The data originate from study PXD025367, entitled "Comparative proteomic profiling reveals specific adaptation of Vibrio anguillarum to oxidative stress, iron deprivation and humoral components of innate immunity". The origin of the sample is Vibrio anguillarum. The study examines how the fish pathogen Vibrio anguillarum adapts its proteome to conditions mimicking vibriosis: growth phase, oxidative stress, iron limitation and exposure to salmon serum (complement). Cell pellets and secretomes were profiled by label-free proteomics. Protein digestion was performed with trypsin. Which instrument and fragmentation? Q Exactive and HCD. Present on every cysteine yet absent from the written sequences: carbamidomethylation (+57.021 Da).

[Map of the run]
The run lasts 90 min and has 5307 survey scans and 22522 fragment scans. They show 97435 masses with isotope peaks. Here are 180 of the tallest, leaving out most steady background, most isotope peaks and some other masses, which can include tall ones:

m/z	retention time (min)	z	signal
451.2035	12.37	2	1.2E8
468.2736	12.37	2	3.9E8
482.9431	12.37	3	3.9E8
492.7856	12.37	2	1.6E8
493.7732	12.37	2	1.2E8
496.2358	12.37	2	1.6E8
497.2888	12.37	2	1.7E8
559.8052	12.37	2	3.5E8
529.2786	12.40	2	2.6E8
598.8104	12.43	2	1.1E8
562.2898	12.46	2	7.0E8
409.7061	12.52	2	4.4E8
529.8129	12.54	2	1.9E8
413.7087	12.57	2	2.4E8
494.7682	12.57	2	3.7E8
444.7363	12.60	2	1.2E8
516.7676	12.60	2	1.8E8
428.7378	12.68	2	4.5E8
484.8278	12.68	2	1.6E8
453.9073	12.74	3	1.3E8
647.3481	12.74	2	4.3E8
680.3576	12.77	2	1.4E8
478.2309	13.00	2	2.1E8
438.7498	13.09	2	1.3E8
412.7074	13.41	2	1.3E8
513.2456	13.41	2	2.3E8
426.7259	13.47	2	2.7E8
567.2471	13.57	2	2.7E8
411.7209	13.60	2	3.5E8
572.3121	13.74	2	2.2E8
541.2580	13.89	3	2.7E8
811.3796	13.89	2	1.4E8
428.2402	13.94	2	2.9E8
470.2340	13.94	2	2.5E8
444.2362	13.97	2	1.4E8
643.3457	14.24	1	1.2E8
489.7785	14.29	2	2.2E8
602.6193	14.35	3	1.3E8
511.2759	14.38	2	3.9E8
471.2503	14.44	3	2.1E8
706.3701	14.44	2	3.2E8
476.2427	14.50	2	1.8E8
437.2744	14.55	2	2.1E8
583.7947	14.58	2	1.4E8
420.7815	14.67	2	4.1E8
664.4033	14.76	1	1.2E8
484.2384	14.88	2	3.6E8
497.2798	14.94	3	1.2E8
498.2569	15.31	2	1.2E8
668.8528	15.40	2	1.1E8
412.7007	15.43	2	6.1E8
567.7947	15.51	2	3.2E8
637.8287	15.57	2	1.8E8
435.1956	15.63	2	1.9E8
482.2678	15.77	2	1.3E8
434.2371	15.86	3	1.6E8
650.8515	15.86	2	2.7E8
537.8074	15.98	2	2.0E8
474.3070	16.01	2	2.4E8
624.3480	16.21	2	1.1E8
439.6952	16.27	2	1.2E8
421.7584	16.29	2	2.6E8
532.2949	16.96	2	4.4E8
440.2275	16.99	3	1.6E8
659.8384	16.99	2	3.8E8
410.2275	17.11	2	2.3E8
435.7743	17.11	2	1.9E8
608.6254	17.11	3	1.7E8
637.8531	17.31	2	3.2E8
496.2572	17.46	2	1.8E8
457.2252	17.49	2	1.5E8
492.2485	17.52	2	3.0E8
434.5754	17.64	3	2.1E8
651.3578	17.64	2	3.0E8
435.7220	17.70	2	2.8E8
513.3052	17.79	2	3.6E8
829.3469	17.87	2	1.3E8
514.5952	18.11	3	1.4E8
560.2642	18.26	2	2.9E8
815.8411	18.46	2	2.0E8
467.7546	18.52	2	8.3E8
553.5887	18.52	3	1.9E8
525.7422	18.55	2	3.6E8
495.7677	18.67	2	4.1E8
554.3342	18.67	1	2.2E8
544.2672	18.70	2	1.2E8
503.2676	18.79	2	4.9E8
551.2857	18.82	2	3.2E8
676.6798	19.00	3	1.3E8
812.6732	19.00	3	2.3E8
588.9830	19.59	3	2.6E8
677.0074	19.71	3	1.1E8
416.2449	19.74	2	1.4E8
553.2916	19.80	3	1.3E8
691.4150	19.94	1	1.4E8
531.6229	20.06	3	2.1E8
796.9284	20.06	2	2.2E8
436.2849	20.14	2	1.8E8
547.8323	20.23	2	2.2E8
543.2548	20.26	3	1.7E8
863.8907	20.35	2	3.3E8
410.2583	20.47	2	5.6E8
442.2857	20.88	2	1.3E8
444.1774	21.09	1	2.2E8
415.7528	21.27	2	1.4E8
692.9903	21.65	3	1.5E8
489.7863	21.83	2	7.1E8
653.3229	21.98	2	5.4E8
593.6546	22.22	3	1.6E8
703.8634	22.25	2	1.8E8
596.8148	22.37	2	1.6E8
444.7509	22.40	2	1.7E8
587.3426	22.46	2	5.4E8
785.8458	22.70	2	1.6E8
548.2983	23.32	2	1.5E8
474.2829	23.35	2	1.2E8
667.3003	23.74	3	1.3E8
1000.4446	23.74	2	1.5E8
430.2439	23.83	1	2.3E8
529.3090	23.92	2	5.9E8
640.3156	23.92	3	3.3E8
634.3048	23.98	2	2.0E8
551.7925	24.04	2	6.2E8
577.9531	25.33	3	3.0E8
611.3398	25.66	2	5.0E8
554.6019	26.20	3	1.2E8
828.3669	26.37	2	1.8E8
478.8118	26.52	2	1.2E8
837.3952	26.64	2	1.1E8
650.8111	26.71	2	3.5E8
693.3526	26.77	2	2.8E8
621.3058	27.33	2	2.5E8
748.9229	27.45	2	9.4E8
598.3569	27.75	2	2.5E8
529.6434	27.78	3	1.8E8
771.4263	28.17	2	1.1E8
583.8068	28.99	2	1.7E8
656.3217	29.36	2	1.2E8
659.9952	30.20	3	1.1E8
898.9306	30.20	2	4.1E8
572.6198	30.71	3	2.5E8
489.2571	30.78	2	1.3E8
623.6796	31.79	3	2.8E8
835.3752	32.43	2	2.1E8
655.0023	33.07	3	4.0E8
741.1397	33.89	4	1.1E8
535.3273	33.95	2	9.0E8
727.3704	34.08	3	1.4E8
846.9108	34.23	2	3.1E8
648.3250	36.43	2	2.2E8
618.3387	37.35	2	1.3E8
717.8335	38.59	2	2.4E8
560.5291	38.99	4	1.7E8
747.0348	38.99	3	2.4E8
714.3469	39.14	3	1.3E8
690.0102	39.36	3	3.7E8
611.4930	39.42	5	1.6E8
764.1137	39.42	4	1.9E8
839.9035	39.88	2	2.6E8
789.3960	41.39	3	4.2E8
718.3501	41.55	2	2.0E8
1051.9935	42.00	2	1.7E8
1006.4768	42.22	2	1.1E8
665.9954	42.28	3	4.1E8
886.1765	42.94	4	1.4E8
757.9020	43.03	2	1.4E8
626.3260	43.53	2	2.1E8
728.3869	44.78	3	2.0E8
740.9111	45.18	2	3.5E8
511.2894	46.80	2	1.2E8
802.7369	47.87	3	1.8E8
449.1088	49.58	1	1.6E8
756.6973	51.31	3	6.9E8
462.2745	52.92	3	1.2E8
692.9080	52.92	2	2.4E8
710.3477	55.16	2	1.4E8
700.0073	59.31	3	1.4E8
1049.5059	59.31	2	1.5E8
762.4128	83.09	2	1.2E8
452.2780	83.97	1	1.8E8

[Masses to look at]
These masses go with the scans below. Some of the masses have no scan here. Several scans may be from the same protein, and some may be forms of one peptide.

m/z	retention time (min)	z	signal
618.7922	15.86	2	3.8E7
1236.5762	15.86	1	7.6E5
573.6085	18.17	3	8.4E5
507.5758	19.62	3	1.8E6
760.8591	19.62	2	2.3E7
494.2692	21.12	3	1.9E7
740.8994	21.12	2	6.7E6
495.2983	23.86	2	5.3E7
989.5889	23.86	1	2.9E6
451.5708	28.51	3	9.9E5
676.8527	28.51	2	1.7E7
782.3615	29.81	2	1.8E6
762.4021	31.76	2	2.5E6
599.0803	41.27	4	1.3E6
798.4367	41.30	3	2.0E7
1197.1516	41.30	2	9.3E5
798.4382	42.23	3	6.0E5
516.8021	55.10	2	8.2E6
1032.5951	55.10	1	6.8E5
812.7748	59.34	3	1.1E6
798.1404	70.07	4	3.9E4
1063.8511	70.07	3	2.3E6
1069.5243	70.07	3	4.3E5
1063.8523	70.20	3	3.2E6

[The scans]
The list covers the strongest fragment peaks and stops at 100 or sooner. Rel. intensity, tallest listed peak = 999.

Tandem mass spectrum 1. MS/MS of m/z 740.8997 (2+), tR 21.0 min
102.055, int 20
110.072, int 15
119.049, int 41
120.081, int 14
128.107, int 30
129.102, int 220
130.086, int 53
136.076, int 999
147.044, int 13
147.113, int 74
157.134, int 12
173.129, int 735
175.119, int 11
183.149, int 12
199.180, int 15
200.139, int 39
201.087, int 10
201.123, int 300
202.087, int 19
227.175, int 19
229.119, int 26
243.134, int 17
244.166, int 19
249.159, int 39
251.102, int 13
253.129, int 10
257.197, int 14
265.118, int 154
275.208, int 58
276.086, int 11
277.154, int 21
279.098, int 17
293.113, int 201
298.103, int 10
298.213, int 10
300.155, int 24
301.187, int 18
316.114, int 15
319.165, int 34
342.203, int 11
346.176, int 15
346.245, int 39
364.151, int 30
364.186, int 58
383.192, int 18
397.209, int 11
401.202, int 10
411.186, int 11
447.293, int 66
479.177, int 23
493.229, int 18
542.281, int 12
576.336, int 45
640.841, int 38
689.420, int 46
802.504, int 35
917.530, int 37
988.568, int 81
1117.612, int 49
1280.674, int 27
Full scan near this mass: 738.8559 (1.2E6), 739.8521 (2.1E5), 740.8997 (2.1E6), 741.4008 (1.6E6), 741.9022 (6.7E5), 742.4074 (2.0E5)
Hits: {"SLYEADLLETAKK": 0.99}
Source protein: Phosphoglycerate kinase (pgk, A0A1Q1HKM5)
Annotated peaks:
147.113: y1+ +K
275.208: y2+ +K
346.245: y3+ +A
447.293: y4+ +T
576.336: y5+ +E
689.420: y6+ +L
802.504: y7+ +L
917.530: y8+ +D
988.568: y9+ +A
1117.612: y10+ +E
1280.674: y11+ +Y
640.841: y11++
201.123: b2+ +SL
364.186: b3+ +Y
493.229: b4+ +E
129.102: y1-H2O+
130.086: y1-NH3+
257.197: y2-H2O+
346.176: b3-H2O+
173.129: a2+
199.180: int LL-CO
200.139: int AK
201.087: int EA
227.175: int LL
229.119: int DL
243.134: int LE
249.159: int LY-CO
265.118: int YE-CO
277.154: int LY
293.113: int YE
298.103: int EAD-H2O
300.155: int ADL
301.187: int TAK
316.114: int EAD
342.203: int DLL
364.151: int YEA
479.177: int YEAD
102.055: immonium E
136.076: immonium Y

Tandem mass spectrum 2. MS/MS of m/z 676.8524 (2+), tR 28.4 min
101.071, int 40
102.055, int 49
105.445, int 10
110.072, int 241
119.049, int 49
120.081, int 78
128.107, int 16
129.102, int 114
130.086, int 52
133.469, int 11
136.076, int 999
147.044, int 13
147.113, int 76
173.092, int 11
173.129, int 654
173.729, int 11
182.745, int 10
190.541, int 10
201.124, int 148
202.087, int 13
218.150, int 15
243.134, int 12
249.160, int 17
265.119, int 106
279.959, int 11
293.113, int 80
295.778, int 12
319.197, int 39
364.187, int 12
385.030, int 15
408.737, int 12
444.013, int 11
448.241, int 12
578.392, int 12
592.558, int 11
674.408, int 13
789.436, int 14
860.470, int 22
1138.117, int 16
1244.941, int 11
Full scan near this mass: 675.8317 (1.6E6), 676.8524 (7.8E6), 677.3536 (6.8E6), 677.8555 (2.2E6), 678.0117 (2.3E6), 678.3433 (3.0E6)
Relative to scan 1, the neutral mass is about 128.09 Da lighter. The peaks in common include that scan's b2+, b3+ and y1+. Moved by the same mass: that scan's y3+ to 218.150 (y2+ here), y4+ to 319.197 (y3+ here), y5+ to 448.241 (y4+ here), y7+ to 674.408 (y6+ here), y8+ to 789.436 (y7+ here).
Hits: {"SLYEADLLETAK": 0.99}
Source protein: Phosphoglycerate kinase (pgk, A0A1Q1HKM5)
Annotated peaks:
147.113: y1+ +K
218.150: y2+ +A
319.197: y3+ +T
448.241: y4+ +E
674.408: y6+ +LL
789.436: y7+ +D
860.470: y8+ +A
201.124: b2+ +SL
364.187: b3+ +Y
129.102: y1-H2O+
130.086: y1-NH3+
173.129: a2+
173.092: int TA
243.134: int LE
265.119: int YE-CO
293.113: int YE
102.055: immonium E
136.076: immonium Y

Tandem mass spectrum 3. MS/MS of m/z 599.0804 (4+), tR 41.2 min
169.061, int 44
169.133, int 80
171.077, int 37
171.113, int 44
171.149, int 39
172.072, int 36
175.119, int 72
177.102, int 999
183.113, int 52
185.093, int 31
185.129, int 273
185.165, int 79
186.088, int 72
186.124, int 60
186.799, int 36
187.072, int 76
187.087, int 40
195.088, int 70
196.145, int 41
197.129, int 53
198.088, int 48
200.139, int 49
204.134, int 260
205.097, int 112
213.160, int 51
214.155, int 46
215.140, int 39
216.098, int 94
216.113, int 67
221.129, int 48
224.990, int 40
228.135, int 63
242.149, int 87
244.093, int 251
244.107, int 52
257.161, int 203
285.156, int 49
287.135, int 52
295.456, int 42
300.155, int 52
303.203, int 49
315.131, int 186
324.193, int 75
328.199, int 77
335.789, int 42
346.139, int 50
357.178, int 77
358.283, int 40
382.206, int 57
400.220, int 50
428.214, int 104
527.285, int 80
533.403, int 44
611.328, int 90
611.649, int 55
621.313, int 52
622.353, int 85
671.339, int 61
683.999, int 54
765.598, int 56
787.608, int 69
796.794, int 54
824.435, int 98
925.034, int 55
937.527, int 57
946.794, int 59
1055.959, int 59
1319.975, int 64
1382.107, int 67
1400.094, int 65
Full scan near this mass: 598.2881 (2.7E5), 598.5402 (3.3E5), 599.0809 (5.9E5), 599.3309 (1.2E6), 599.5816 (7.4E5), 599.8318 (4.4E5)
Hits: {"IADQLVVGGGIANTFIAAAGHNVGK": 0.90}
Source protein: Phosphoglycerate kinase (pgk, A0A1Q1HKM5)
Annotated peaks:
204.134: y2+ +GK
303.203: y3+ +V
611.328: y6+ +GHN
824.435: y9+ +AAA
937.527: y10+ +I
185.129: b2+ +IA
300.155: b3+ +D
428.214: b4+ +Q
186.124: y2-H2O+
400.220: y4-NH3+
622.353: b6-H2O+

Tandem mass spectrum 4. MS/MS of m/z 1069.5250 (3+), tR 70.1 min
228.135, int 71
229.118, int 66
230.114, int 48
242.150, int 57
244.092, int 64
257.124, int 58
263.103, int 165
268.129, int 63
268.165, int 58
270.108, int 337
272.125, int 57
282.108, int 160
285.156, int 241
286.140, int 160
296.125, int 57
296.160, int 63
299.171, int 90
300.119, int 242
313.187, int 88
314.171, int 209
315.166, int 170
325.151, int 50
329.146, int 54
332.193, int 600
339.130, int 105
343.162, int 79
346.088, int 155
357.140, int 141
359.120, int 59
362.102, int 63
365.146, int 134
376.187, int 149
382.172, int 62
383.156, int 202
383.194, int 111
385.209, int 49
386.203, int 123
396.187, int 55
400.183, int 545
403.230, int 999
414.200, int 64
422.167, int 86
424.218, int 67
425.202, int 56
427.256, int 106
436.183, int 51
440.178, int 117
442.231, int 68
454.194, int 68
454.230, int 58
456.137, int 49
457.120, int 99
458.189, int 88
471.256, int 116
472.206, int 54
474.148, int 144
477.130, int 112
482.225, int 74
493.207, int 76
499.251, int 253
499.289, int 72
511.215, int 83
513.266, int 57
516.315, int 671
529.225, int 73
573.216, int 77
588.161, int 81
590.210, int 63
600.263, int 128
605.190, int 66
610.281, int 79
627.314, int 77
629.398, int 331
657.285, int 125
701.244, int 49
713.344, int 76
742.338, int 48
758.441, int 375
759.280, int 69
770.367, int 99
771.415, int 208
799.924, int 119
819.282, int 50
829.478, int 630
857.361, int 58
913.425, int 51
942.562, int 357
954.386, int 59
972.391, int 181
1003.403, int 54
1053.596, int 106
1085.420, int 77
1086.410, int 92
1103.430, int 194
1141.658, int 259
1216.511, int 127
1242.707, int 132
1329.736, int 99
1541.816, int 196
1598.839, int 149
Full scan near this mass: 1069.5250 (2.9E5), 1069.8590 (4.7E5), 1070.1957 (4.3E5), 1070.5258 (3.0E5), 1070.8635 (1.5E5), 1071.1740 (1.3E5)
Hits: {"NVADVQDDDM[Oxidation]IFDLGPDSTAQLAEIIANAK at M+1": 0.90}
Source protein: Phosphoglycerate kinase (pgk, A0A1Q1HKM5)
Annotated peaks:
332.193: y3+ +NAK
403.230: y4+ +A
516.315: y5+ +I
629.398: y6+ +I
758.441: y7+ +E
829.478: y8+ +A
942.562: y9+ +L
1141.658: y11+ +AQ
1242.707: y12+ +T
1329.736: y13+ +S
1541.816: y15+ +PD
771.415: y15++
1598.839: y16+ +G
799.924: y16++
285.156: b3+ +NVA
400.183: b4+ +D
499.251: b5+ +V
627.314: b6+ +Q
742.338: b7+ +D
857.361: b8+ +D
972.391: b9+ +D
315.166: y3-NH3+
386.203: y4-NH3+
499.289: y5-NH3+
1053.596: y10-NH3+
268.129: b3-NH3+
382.172: b4-H2O+
383.156: b4-NH3+
482.225: b5-NH3+
610.281: b6-NH3+
954.386: b9-H2O+
471.256: a5+
228.135: int VQ
229.118: int DL
242.150: int QL
244.092: int QD
257.124: int ANA
263.103: int FD
268.165: int LGP
270.108: int GPD
282.108: int PDS-H2O
286.140: int VAD
296.160: int LAE-H2O
299.171: int IAN
300.119: int PDS
313.187: int AQL
314.171: int LAE
343.162: int DVQ
346.088: int DDD
357.140: int GPDS
359.120: int QDD
376.187: int IFD
383.194: int DLGP
385.209: int VADV
414.200: int ADVQ
427.256: int LAEI
442.231: int QLAE
458.189: int DVQD
472.206: int PDSTA
474.148: int QDDD
600.263: int PDSTAQ

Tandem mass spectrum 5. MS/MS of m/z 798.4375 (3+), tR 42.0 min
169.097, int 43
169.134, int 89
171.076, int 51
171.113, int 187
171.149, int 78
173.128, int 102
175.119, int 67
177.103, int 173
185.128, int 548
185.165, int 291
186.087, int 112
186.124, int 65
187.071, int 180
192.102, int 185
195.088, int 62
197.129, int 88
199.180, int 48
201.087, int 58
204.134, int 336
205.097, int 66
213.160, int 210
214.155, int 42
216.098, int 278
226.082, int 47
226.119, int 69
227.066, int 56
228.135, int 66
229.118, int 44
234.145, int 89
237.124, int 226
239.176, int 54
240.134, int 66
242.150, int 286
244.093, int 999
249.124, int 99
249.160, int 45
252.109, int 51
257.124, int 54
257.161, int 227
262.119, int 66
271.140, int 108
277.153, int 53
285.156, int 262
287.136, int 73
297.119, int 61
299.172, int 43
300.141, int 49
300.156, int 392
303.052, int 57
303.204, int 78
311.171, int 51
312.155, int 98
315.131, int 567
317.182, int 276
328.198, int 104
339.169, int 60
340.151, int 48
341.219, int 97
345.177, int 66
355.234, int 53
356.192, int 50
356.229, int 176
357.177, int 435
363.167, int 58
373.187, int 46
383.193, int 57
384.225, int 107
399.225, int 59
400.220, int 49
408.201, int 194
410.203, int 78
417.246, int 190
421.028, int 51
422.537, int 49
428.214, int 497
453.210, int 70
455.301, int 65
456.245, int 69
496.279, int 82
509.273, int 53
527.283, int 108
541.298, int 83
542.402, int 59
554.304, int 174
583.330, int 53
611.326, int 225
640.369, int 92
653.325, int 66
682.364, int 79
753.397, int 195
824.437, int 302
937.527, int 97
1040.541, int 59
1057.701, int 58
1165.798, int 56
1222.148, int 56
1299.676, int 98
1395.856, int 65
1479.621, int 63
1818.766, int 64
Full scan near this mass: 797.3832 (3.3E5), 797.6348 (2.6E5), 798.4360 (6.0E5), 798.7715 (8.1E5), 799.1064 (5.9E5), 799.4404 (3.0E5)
Same neutral mass as scan 3, at another charge. Recurring here: scan 3's b2+, b3+, b4+, y2+, y3+, y6+, y9+ and y10+.
Hits: {"IADQLVVGGGIANTFIAAAGHNVGK": 0.99}
Source protein: Phosphoglycerate kinase (pgk, A0A1Q1HKM5)
Annotated peaks:
204.134: y2+ +GK
303.204: y3+ +V
417.246: y4+ +N
554.304: y5+ +H
611.326: y6+ +G
682.364: y7+ +A
753.397: y8+ +A
824.437: y9+ +A
937.527: y10+ +I
1299.676: y13+ +NTF
185.128: b2+ +IA
300.156: b3+ +D
428.214: b4+ +Q
541.298: b5+ +L
640.369: b6+ +V
186.124: y2-H2O+
400.220: y4-NH3+
410.203: b4-H2O+
228.135: int GGI
242.150: int GIA
271.140: int NVG
285.156: int GGGI
287.136: int ANT
299.172: int IAN
315.131: int ADQ
341.219: int QLV
356.192: int GIAN
357.177: int DQL
363.167: int NTF
408.201: int GHNV
456.245: int DQLV

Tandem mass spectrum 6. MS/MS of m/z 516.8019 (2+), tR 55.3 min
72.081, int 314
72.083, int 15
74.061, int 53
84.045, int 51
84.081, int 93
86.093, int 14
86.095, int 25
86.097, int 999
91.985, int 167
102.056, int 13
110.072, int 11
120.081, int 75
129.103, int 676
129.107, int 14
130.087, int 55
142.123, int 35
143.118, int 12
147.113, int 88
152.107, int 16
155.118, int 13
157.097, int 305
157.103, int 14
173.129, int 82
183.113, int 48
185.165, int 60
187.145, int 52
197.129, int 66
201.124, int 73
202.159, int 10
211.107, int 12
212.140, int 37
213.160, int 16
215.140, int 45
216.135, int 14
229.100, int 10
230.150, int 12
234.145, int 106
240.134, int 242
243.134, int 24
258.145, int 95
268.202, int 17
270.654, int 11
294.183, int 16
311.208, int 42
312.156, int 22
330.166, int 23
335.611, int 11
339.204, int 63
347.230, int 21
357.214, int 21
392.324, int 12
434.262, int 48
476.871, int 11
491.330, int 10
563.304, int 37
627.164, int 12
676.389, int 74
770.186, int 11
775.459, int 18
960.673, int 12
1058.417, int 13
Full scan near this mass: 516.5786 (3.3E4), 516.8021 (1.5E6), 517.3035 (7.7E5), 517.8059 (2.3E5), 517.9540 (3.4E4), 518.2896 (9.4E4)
Hits: {"[Carbamyl]-LTVLESLSK": 0.90}
Source protein: Phosphoglycerate kinase (pgk, A0A1Q1HKM5)
Annotated peaks:
147.113: y1+ +K
234.145: y2+ +S
347.230: y3+ +L
434.262: y4+ +S
563.304: y5+ +E
676.389: y6+ +L
775.459: y7+ +V
157.097: b1+ +[Carbamyl]-L
258.145: b2+ +T
357.214: b3+ +V
130.087: y1-NH3+
216.135: y2-H2O+
240.134: b2-H2O+
339.204: b3-H2O+
129.103: a1+
230.150: a2+
173.129: int TV-CO
183.113: int TV-H2O
185.165: int VL-CO
201.124: int TV
213.160: int VL
215.140: int LE-CO
243.134: int LE
312.156: int LES-H2O
330.166: int LES
72.081: immonium V
74.061: immonium T
84.045: immonium E-H2O
84.081: immonium K-NH3
86.097: immonium L/I
102.056: immonium E

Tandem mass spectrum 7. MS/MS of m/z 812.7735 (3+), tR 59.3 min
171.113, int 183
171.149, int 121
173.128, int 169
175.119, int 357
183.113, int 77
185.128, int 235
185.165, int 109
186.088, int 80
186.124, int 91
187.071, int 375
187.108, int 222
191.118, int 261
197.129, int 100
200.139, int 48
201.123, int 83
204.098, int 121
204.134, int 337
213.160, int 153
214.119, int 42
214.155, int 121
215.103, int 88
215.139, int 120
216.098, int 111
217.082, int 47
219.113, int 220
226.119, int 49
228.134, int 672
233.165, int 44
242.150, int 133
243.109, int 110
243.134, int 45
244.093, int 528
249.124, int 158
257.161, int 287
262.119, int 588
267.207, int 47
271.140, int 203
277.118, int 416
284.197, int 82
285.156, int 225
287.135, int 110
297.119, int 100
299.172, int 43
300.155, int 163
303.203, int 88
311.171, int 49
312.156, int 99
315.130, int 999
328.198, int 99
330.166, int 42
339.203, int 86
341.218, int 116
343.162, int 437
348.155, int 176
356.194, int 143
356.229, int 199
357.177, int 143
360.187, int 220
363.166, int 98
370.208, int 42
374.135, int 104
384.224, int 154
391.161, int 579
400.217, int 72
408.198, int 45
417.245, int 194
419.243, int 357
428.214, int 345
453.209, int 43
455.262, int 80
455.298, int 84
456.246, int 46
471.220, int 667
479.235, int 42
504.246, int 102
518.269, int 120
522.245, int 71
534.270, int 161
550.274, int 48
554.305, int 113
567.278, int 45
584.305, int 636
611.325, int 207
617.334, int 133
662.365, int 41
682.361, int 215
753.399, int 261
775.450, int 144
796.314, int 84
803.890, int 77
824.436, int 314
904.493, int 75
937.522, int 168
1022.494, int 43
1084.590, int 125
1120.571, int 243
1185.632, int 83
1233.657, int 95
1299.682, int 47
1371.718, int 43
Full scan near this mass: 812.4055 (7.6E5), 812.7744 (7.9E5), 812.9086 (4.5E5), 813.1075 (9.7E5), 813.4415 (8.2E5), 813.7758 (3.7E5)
Against scan 3, the neutral mass is about 43.01 Da heavier. Shared peaks include scan 3's y2+, y3+, y6+, y9+ and y10+. Shifted by that mass: scan 3's b2+ to 228.134, b3+ to 343.162, b4+ to 471.220.
Hits: {"[Carbamyl]-IADQLVVGGGIANTFIAAAGHNVGK": 0.90}
Source protein: Phosphoglycerate kinase (pgk, A0A1Q1HKM5)
Annotated peaks:
204.134: y2+ +GK
303.203: y3+ +V
417.245: y4+ +N
554.305: y5+ +H
611.325: y6+ +G
682.361: y7+ +A
753.399: y8+ +A
824.436: y9+ +A
937.522: y10+ +I
1084.590: y11+ +F
1185.632: y12+ +T
1299.682: y13+ +N
228.134: b2+ +[Carbamyl]-IA
343.162: b3+ +D
471.220: b4+ +Q
584.305: b5+ +L
186.124: y2-H2O+
187.108: y2-NH3+
400.217: y4-NH3+
453.209: b4-H2O+
567.278: b5-NH3+
1233.657: b13-H2O+
200.139: a2+
214.119: int VGG
242.150: int GIA
271.140: int NVG
285.156: int GGGI
287.135: int ANT
299.172: int IAN
315.130: int ADQ
341.218: int QLV
356.194: int GIAN
357.177: int DQL
363.166: int NTF
408.198: int GHNV
428.214: int ADQL
456.246: int DQLV

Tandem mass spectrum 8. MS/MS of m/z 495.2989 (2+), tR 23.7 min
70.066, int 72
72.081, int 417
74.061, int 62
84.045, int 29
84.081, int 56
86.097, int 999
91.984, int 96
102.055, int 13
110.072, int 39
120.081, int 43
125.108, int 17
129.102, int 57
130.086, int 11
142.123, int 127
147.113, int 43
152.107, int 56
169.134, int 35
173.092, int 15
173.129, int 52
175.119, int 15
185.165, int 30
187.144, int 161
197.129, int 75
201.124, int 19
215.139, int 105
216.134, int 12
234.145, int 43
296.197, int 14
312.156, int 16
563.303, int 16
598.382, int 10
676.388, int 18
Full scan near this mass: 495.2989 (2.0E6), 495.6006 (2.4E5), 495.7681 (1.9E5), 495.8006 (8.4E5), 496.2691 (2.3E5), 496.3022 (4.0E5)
Against scan 6, the neutral mass is about 43.01 Da lighter. Shared peaks include scan 6's y1+, y2+, y5+ and y6+. Moved by the same mass: that scan's b2+ to 215.139.
Hits: {"LTVLESLSK": 0.99}
Source protein: Phosphoglycerate kinase (pgk, A0A1Q1HKM5)
Annotated peaks:
147.113: y1+ +K
234.145: y2+ +S
563.303: y5+ +ESL
676.388: y6+ +L
215.139: b2+ +LT
129.102: y1-H2O+
130.086: y1-NH3+
216.134: y2-H2O+
197.129: b2-H2O+
296.197: b3-H2O+
187.144: a2+
173.129: int TV-CO
201.124: int TV
72.081: immonium V
74.061: immonium T
84.045: immonium E-H2O
84.081: immonium K-NH3
86.097: immonium L/I
102.055: immonium E

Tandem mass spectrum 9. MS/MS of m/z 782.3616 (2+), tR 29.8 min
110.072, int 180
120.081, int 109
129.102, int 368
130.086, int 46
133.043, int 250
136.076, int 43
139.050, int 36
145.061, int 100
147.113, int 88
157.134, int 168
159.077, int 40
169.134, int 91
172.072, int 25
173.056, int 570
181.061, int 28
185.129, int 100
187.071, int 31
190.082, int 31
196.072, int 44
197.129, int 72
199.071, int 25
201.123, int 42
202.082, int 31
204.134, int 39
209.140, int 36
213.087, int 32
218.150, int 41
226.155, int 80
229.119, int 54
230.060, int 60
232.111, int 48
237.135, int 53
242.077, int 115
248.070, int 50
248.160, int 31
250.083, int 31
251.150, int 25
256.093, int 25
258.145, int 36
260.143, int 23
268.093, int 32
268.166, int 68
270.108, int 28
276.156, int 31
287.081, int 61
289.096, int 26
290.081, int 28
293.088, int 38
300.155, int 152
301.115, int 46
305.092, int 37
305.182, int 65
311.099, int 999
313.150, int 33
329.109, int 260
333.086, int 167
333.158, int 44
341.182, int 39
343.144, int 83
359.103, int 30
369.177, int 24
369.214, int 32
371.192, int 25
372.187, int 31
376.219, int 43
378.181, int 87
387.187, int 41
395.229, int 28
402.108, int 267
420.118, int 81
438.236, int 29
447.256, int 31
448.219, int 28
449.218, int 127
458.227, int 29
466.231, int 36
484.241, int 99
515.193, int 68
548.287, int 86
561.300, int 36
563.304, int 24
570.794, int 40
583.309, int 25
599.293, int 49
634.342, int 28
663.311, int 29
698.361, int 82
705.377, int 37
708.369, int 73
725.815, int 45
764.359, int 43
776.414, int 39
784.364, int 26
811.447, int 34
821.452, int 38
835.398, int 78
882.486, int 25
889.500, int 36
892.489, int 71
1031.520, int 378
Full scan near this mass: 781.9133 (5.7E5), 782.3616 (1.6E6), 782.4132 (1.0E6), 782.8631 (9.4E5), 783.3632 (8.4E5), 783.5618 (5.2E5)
Hits: {"[Carbamyl]-ECSIPVATDVACAK": 0.90}
Source protein: Phosphoglycerate kinase (pgk, A0A1Q1HKM5)
Annotated peaks:
147.113: y1+ +K
218.150: y2+ +A
378.181: y3+ +C
449.218: y4+ +A
548.287: y5+ +V
663.311: y6+ +D
764.359: y7+ +T
835.398: y8+ +A
1031.520: y10+ +PV
173.056: b1+ +[Carbamyl]-E
333.086: b2+ +C
420.118: b3+ +S
129.102: y1-H2O+
130.086: y1-NH3+
201.123: y2-NH3+
402.108: b3-H2O+
515.193: b4-H2O+
145.061: a1+
305.092: a2+
268.166: int PVA
369.214: int PVAT
387.187: int VATD
484.241: int PVATD
583.309: int PVATDV
133.043: immonium C(cam)

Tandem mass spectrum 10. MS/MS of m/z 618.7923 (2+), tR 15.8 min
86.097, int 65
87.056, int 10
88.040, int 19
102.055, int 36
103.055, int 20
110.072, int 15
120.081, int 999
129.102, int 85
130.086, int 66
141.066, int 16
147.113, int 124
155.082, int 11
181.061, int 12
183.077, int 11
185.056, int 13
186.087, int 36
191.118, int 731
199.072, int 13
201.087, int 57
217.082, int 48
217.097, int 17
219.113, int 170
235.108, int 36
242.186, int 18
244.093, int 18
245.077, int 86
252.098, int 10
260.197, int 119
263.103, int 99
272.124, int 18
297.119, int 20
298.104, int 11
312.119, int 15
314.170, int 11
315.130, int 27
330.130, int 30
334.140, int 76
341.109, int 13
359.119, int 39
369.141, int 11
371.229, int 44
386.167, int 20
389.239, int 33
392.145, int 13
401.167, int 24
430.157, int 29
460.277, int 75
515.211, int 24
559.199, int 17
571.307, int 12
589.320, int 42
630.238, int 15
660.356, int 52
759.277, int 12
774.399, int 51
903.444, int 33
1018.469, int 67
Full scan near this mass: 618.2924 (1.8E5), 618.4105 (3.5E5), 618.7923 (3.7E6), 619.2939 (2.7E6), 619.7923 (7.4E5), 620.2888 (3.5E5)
Hits: {"AFDENAEAEIK": 0.99}
Source protein: Phosphoglycerate kinase (pgk, A0A1Q1HKM5)
Annotated peaks:
147.113: y1+ +K
260.197: y2+ +I
389.239: y3+ +E
460.277: y4+ +A
589.320: y5+ +E
660.356: y6+ +A
774.399: y7+ +N
903.444: y8+ +E
1018.469: y9+ +D
219.113: b2+ +AF
334.140: b3+ +D
129.102: y1-H2O+
130.086: y1-NH3+
242.186: y2-H2O+
371.229: y3-H2O+
571.307: y5-H2O+
191.118: a2+
183.077: int AE-H2O
186.087: int NA
201.087: int AE
217.082: int DE-CO
235.108: int FD-CO
244.093: int EN
245.077: int DE
263.103: int FD
272.124: int AEA
297.119: int ENA-H2O
312.119: int EAE-H2O
314.170: int AEI
315.130: int ENA
330.130: int EAE
341.109: int DEN-H2O
359.119: int DEN
386.167: int NAEA
392.145: int FDE
401.167: int AEAE
430.157: int DENA
86.097: immonium L/I
87.056: immonium N
88.040: immonium D
102.055: immonium E
120.081: immonium F

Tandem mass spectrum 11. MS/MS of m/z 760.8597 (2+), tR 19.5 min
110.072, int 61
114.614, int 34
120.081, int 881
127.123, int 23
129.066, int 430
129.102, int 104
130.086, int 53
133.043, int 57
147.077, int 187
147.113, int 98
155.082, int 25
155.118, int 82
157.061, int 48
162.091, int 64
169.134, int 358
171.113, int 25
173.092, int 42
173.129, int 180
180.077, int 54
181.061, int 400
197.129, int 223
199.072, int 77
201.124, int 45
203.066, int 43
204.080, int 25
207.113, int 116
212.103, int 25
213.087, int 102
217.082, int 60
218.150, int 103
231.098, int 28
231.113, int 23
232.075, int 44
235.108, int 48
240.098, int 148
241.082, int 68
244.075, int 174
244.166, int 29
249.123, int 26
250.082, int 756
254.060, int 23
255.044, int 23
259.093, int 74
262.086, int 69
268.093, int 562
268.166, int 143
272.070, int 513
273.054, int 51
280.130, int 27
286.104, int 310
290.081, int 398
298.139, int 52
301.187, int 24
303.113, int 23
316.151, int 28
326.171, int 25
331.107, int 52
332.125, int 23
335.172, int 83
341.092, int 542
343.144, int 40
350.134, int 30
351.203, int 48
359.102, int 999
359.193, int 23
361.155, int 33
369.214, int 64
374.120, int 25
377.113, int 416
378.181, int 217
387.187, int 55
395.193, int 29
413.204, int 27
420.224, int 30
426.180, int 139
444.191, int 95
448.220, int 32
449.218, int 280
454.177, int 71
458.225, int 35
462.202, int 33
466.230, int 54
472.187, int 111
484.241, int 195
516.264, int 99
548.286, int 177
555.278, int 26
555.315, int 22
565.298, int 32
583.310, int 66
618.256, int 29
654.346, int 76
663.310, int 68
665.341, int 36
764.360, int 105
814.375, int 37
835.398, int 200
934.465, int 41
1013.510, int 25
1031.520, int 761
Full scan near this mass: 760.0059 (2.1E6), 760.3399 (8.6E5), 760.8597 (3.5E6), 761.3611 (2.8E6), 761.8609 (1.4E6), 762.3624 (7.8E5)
Against scan 9, this peptide measures about 43.00 Da lighter. Shared peaks include that scan's y2+, y3+, y4+, y5+, y6+, y7+, y8+ and y10+. Moved by the same mass: scan 9's b2+ to 290.081, b3+ to 377.113.
Hits: {"ECSIPVATDVACAK": 0.99}
Source protein: Phosphoglycerate kinase (pgk, A0A1Q1HKM5)
Annotated peaks:
147.113: y1+ +K
218.150: y2+ +A
378.181: y3+ +C
449.218: y4+ +A
548.286: y5+ +V
663.310: y6+ +D
764.360: y7+ +T
835.398: y8+ +A
934.465: y9+ +V
1031.520: y10+ +P
516.264: y10++
290.081: b2+ +EC
377.113: b3+ +S
129.102: y1-H2O+
130.086: y1-NH3+
201.124: y2-NH3+
361.155: y3-NH3+
1013.510: y10-H2O+
272.070: b2-H2O+
359.102: b3-H2O+
472.187: b4-H2O+
262.086: a2+
268.166: int PVA
298.139: int TDV-H2O
303.113: int ACA
316.151: int TDV
369.214: int PVAT
387.187: int VATD
484.241: int PVATD
583.310: int PVATDV
133.043: immonium C(cam)

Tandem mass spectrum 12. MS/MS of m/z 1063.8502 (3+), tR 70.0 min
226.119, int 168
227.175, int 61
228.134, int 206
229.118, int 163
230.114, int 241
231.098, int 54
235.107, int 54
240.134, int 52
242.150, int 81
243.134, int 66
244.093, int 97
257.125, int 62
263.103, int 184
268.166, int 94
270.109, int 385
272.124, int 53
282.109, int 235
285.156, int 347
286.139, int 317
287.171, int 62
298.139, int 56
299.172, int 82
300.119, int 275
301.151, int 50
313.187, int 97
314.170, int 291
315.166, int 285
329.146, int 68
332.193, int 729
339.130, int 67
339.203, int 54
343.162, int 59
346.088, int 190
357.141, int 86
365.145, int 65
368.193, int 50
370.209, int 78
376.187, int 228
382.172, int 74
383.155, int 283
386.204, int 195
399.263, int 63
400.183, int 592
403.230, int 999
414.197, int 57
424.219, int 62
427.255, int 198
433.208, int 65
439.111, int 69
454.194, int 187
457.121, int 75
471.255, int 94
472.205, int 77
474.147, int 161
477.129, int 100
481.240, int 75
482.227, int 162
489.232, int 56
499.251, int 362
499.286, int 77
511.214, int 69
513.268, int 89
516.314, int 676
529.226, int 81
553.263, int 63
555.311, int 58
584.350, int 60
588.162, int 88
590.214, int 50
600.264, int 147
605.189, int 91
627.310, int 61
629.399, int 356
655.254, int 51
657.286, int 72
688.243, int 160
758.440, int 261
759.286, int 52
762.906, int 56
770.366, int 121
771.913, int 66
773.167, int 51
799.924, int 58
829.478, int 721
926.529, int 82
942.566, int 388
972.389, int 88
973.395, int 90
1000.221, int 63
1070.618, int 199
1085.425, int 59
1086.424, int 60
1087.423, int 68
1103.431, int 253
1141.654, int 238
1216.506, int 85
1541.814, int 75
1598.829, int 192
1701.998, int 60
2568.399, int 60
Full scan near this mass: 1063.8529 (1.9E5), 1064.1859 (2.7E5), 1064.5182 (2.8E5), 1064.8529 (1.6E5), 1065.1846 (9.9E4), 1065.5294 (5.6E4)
Hits: {"NVADVQDDDMIFDLGPDSTAQLAEIIANAK": 0.99}
Source protein: Phosphoglycerate kinase (pgk, A0A1Q1HKM5)
Annotated peaks:
332.193: y3+ +NAK
403.230: y4+ +A
516.314: y5+ +I
629.399: y6+ +I
758.440: y7+ +E
829.478: y8+ +A
942.566: y9+ +L
1070.618: y10+ +Q
1141.654: y11+ +A
1541.814: y15+
1598.829: y16+ +G
799.924: y16++
285.156: b3+ +NVA
400.183: b4+ +D
499.251: b5+ +V
627.310: b6+ +Q
972.389: b9+ +DDD
1103.431: b10+ +M
1216.506: b11+ +I
315.166: y3-NH3+
386.204: y4-NH3+
499.286: y5-NH3+
382.172: b4-H2O+
383.155: b4-NH3+
481.240: b5-H2O+
482.227: b5-NH3+
1085.425: b10-H2O+
471.255: a5+
227.175: int II
228.134: int VQ
229.118: int DL
235.107: int FD-CO
242.150: int QL
243.134: int EI
244.093: int QD
257.125: int ANA
263.103: int FD
268.166: int LGP
270.109: int GPD
282.109: int PDS-H2O
286.139: int VAD
299.172: int IAN
300.119: int PDS
301.151: int TAQ
313.187: int AQL
314.170: int LAE
343.162: int DVQ
346.088: int DDD
357.141: int GPDS
370.209: int IANA
376.187: int IFD
414.197: int ADVQ
427.255: int LAEI
433.208: int FDLG
472.205: int PDSTA
474.147: int QDDD
477.129: int DDDM
600.264: int PDSTAQ
973.395: b9+ 13C
1086.424: b10-H2O+ 13C
1087.423: b10-H2O+ 13C2

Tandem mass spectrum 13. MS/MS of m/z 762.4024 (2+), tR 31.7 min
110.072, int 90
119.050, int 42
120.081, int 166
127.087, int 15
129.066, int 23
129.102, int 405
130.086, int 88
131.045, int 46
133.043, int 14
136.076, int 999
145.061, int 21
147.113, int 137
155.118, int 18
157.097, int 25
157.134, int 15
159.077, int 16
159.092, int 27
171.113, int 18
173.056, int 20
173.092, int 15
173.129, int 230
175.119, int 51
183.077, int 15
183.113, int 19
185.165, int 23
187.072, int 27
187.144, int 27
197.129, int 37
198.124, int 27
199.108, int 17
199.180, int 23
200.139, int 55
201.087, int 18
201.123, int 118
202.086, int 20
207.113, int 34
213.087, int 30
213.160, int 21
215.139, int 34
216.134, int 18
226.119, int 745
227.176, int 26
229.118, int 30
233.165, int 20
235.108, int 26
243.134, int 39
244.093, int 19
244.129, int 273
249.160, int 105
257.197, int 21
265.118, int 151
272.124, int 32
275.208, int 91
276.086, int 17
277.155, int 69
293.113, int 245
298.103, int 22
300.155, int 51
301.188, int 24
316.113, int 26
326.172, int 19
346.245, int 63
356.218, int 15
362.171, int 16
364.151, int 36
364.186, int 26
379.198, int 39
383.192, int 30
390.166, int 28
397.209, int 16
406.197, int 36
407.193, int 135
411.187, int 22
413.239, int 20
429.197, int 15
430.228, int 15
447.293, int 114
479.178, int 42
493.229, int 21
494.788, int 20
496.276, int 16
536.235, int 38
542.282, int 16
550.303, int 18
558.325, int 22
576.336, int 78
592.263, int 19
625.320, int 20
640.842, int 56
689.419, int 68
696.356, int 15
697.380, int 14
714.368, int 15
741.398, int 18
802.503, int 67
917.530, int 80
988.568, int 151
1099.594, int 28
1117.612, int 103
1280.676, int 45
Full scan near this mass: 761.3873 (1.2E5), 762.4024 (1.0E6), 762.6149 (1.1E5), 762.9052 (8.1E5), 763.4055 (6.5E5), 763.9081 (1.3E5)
Relative to scan 1, this peptide measures about 43.01 Da heavier. Shared peaks include scan 1's y5+, y6+, y7+, y8+, y9+, y10+, y11+ and y11++. Moved by the same mass: scan 1's b2+ to 244.129, b3+ to 407.193, b4+ to 536.235.
Hits: {"[Carbamyl]-SLYEADLLETAKK": 0.90}
Source protein: Phosphoglycerate kinase (pgk, A0A1Q1HKM5)
Annotated peaks:
147.113: y1+ +K
275.208: y2+ +K
346.245: y3+ +A
447.293: y4+ +T
576.336: y5+ +E
689.419: y6+ +L
802.503: y7+ +L
917.530: y8+ +D
988.568: y9+ +A
494.788: y9++
1117.612: y10+ +E
1280.676: y11+ +Y
640.842: y11++
697.380: y12++ +L
131.045: b1+ +[Carbamyl]-S
244.129: b2+ +L
407.193: b3+ +Y
536.235: b4+ +E
129.102: y1-H2O+
130.086: y1-NH3+
257.197: y2-H2O+
558.325: y5-H2O+
1099.594: y10-H2O+
550.303: y10-H2O++
226.119: b2-H2O+
216.134: a2+
379.198: a3+
159.077: int AD-CO
173.092: int TA
183.077: int EA-H2O
187.072: int AD
199.180: int LL-CO
200.139: int AK
201.087: int EA
201.123: int DL-CO
215.139: int LE-CO
227.176: int LL
229.118: int DL
243.134: int LE
249.160: int LY-CO
265.118: int YE-CO
277.155: int LY
293.113: int YE
298.103: int EAD-H2O
300.155: int ADL
301.188: int TAK
316.113: int EAD
356.218: int LLE
364.151: int YEA
406.197: int LYE
413.239: int ADLL
429.197: int EADL
430.228: int ETAK
479.178: int YEAD
136.076: immonium Y

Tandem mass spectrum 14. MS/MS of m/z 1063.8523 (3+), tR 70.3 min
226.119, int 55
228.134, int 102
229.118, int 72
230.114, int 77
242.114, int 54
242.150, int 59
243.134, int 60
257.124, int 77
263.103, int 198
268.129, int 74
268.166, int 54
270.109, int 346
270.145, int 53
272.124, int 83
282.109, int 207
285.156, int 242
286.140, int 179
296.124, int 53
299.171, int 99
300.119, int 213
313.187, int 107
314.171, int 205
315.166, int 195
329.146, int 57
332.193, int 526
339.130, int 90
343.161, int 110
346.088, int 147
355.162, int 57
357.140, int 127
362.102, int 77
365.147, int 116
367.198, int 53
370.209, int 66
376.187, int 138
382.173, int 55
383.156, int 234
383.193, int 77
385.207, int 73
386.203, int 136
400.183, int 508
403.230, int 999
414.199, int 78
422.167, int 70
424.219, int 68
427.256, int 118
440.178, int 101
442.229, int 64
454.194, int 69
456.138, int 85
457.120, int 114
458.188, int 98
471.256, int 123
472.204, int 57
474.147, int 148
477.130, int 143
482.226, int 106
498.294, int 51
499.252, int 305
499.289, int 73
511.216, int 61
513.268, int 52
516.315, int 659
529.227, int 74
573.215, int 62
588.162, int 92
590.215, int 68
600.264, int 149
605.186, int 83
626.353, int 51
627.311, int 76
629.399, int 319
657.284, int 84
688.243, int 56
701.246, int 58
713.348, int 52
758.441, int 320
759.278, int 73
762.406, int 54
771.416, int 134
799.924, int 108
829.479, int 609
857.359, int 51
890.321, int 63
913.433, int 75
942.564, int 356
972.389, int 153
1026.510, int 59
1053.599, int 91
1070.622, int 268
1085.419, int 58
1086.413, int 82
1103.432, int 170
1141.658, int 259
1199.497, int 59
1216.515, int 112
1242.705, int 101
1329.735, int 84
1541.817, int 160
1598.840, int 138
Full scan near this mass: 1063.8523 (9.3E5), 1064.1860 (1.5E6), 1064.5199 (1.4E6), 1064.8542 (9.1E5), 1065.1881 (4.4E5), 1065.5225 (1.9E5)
The same precursor as scan 12 and at about the same time. The peaks in common include that scan's y7+, y8+, y9+, y10+, y11+, y15+, y16+ and y16++.
Hits: {"NVADVQDDDMIFDLGPDSTAQLAEIIANAK": 0.99}
Source protein: Phosphoglycerate kinase (pgk, A0A1Q1HKM5)
Annotated peaks:
332.193: y3+ +NAK
403.230: y4+ +A
516.315: y5+ +I
629.399: y6+ +I
758.441: y7+ +E
829.479: y8+ +A
942.564: y9+ +L
1070.622: y10+ +Q
1141.658: y11+ +A
1242.705: y12+ +T
1329.735: y13+ +S
1541.817: y15+ +PD
771.416: y15++
1598.840: y16+ +G
799.924: y16++
285.156: b3+ +NVA
400.183: b4+ +D
499.252: b5+ +V
627.311: b6+ +Q
857.359: b8+ +DD
972.389: b9+ +D
1103.432: b10+ +M
1216.515: b11+ +I
315.166: y3-NH3+
386.203: y4-NH3+
499.289: y5-NH3+
1053.599: y10-NH3+
762.406: y15-H2O++
268.129: b3-NH3+
382.173: b4-H2O+
383.156: b4-NH3+
482.226: b5-NH3+
1085.419: b10-H2O+
1086.413: b10-NH3+
1199.497: b11-NH3+
471.256: a5+
228.134: int VQ
229.118: int DL
242.150: int QL
243.134: int EI
257.124: int ANA
263.103: int FD
268.166: int LGP
270.109: int GPD
282.109: int PDS-H2O
286.140: int VAD
299.171: int IAN
300.119: int PDS
313.187: int AQL
314.171: int LAE
343.161: int DVQ
346.088: int DDD
357.140: int GPDS
362.102: int DDM
370.209: int IANA
376.187: int IFD
383.193: int DLGP
385.207: int VADV
414.199: int ADVQ
427.256: int LAEI
442.229: int QLAE
458.188: int DVQD
472.204: int PDSTA
474.147: int QDDD
477.130: int DDDM
600.264: int PDSTAQ

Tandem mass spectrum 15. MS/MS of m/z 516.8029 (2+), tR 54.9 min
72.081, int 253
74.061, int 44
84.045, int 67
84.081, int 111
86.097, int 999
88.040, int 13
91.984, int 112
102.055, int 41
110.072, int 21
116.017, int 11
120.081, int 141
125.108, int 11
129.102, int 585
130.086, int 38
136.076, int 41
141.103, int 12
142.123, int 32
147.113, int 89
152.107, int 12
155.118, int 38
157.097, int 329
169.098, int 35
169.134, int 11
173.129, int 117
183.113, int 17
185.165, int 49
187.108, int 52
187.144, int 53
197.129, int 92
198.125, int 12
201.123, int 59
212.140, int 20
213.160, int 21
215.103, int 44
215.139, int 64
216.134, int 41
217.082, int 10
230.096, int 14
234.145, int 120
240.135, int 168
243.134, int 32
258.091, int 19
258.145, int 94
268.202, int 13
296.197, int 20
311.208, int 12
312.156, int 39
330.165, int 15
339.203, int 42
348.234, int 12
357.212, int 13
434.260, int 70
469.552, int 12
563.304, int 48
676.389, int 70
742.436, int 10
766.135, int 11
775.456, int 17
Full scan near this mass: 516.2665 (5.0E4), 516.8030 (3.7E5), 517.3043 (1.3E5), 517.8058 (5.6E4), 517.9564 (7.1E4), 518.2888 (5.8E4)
The same precursor as scan 6 and at about the same time. Shared peaks include that scan's b2+, b3+, y1+, y2+, y4+, y5+, y6+ and y7+.
Hits: {"[Carbamyl]-LTVLESLSK": 0.90}
Source protein: Phosphoglycerate kinase (pgk, A0A1Q1HKM5)
Annotated peaks:
147.113: y1+ +K
234.145: y2+ +S
434.260: y4+ +SL
563.304: y5+ +E
676.389: y6+ +L
775.456: y7+ +V
157.097: b1+ +[Carbamyl]-L
258.145: b2+ +T
357.212: b3+ +V
130.086: y1-NH3+
216.134: y2-H2O+
240.135: b2-H2O+
339.203: b3-H2O+
129.102: a1+
173.129: int TV-CO
183.113: int TV-H2O
185.165: int VL-CO
201.123: int TV
213.160: int VL
215.139: int LE-CO
217.082: int ES
243.134: int LE
312.156: int LES-H2O
330.165: int LES
72.081: immonium V
74.061: immonium T
84.045: immonium E-H2O
84.081: immonium K-NH3
86.097: immonium L/I
102.055: immonium E

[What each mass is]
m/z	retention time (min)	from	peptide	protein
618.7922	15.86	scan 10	AFDENAEAEIK	pgk
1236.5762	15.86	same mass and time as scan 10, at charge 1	AFDENAEAEIK	pgk
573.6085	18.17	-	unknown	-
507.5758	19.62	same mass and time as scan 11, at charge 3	ECSIPVATDVACAK	pgk
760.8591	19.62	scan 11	ECSIPVATDVACAK	pgk
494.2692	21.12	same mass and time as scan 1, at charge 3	SLYEADLLETAKK	pgk
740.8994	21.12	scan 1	SLYEADLLETAKK	pgk
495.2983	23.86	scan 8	LTVLESLSK	pgk
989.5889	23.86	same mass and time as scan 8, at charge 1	LTVLESLSK	pgk
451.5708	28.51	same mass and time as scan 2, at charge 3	SLYEADLLETAK	pgk
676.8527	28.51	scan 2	SLYEADLLETAK	pgk
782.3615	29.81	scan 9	[Carbamyl]-ECSIPVATDVACAK	pgk
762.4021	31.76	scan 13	[Carbamyl]-SLYEADLLETAKK	pgk
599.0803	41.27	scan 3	IADQLVVGGGIANTFIAAAGHNVGK	pgk
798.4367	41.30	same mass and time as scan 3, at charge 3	IADQLVVGGGIANTFIAAAGHNVGK	pgk
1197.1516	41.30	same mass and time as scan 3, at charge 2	IADQLVVGGGIANTFIAAAGHNVGK	pgk
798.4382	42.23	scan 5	IADQLVVGGGIANTFIAAAGHNVGK	pgk
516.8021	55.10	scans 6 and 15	[Carbamyl]-LTVLESLSK	pgk
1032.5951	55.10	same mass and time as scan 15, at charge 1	[Carbamyl]-LTVLESLSK	pgk
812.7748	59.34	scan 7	[Carbamyl]-IADQLVVGGGIANTFIAAAGHNVGK	pgk
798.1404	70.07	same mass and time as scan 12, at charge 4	NVADVQDDDMIFDLGPDSTAQLAEIIANAK	pgk
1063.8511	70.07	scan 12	NVADVQDDDMIFDLGPDSTAQLAEIIANAK	pgk
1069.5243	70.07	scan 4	NVADVQDDDM[Oxidation]IFDLGPDSTAQLAEIIANAK at M+1	pgk
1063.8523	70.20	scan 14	NVADVQDDDMIFDLGPDSTAQLAEIIANAK	pgk

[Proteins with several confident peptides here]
- Scans 1, 2, 3, 4, 5, 6, 7, 8, 9, 10, 11, 12, 13, 14 and 15: 7 peptides of Phosphoglycerate kinase (pgk, A0A1Q1HKM5). These scans cover residues 198-244 and 248-302 of its 387 residues.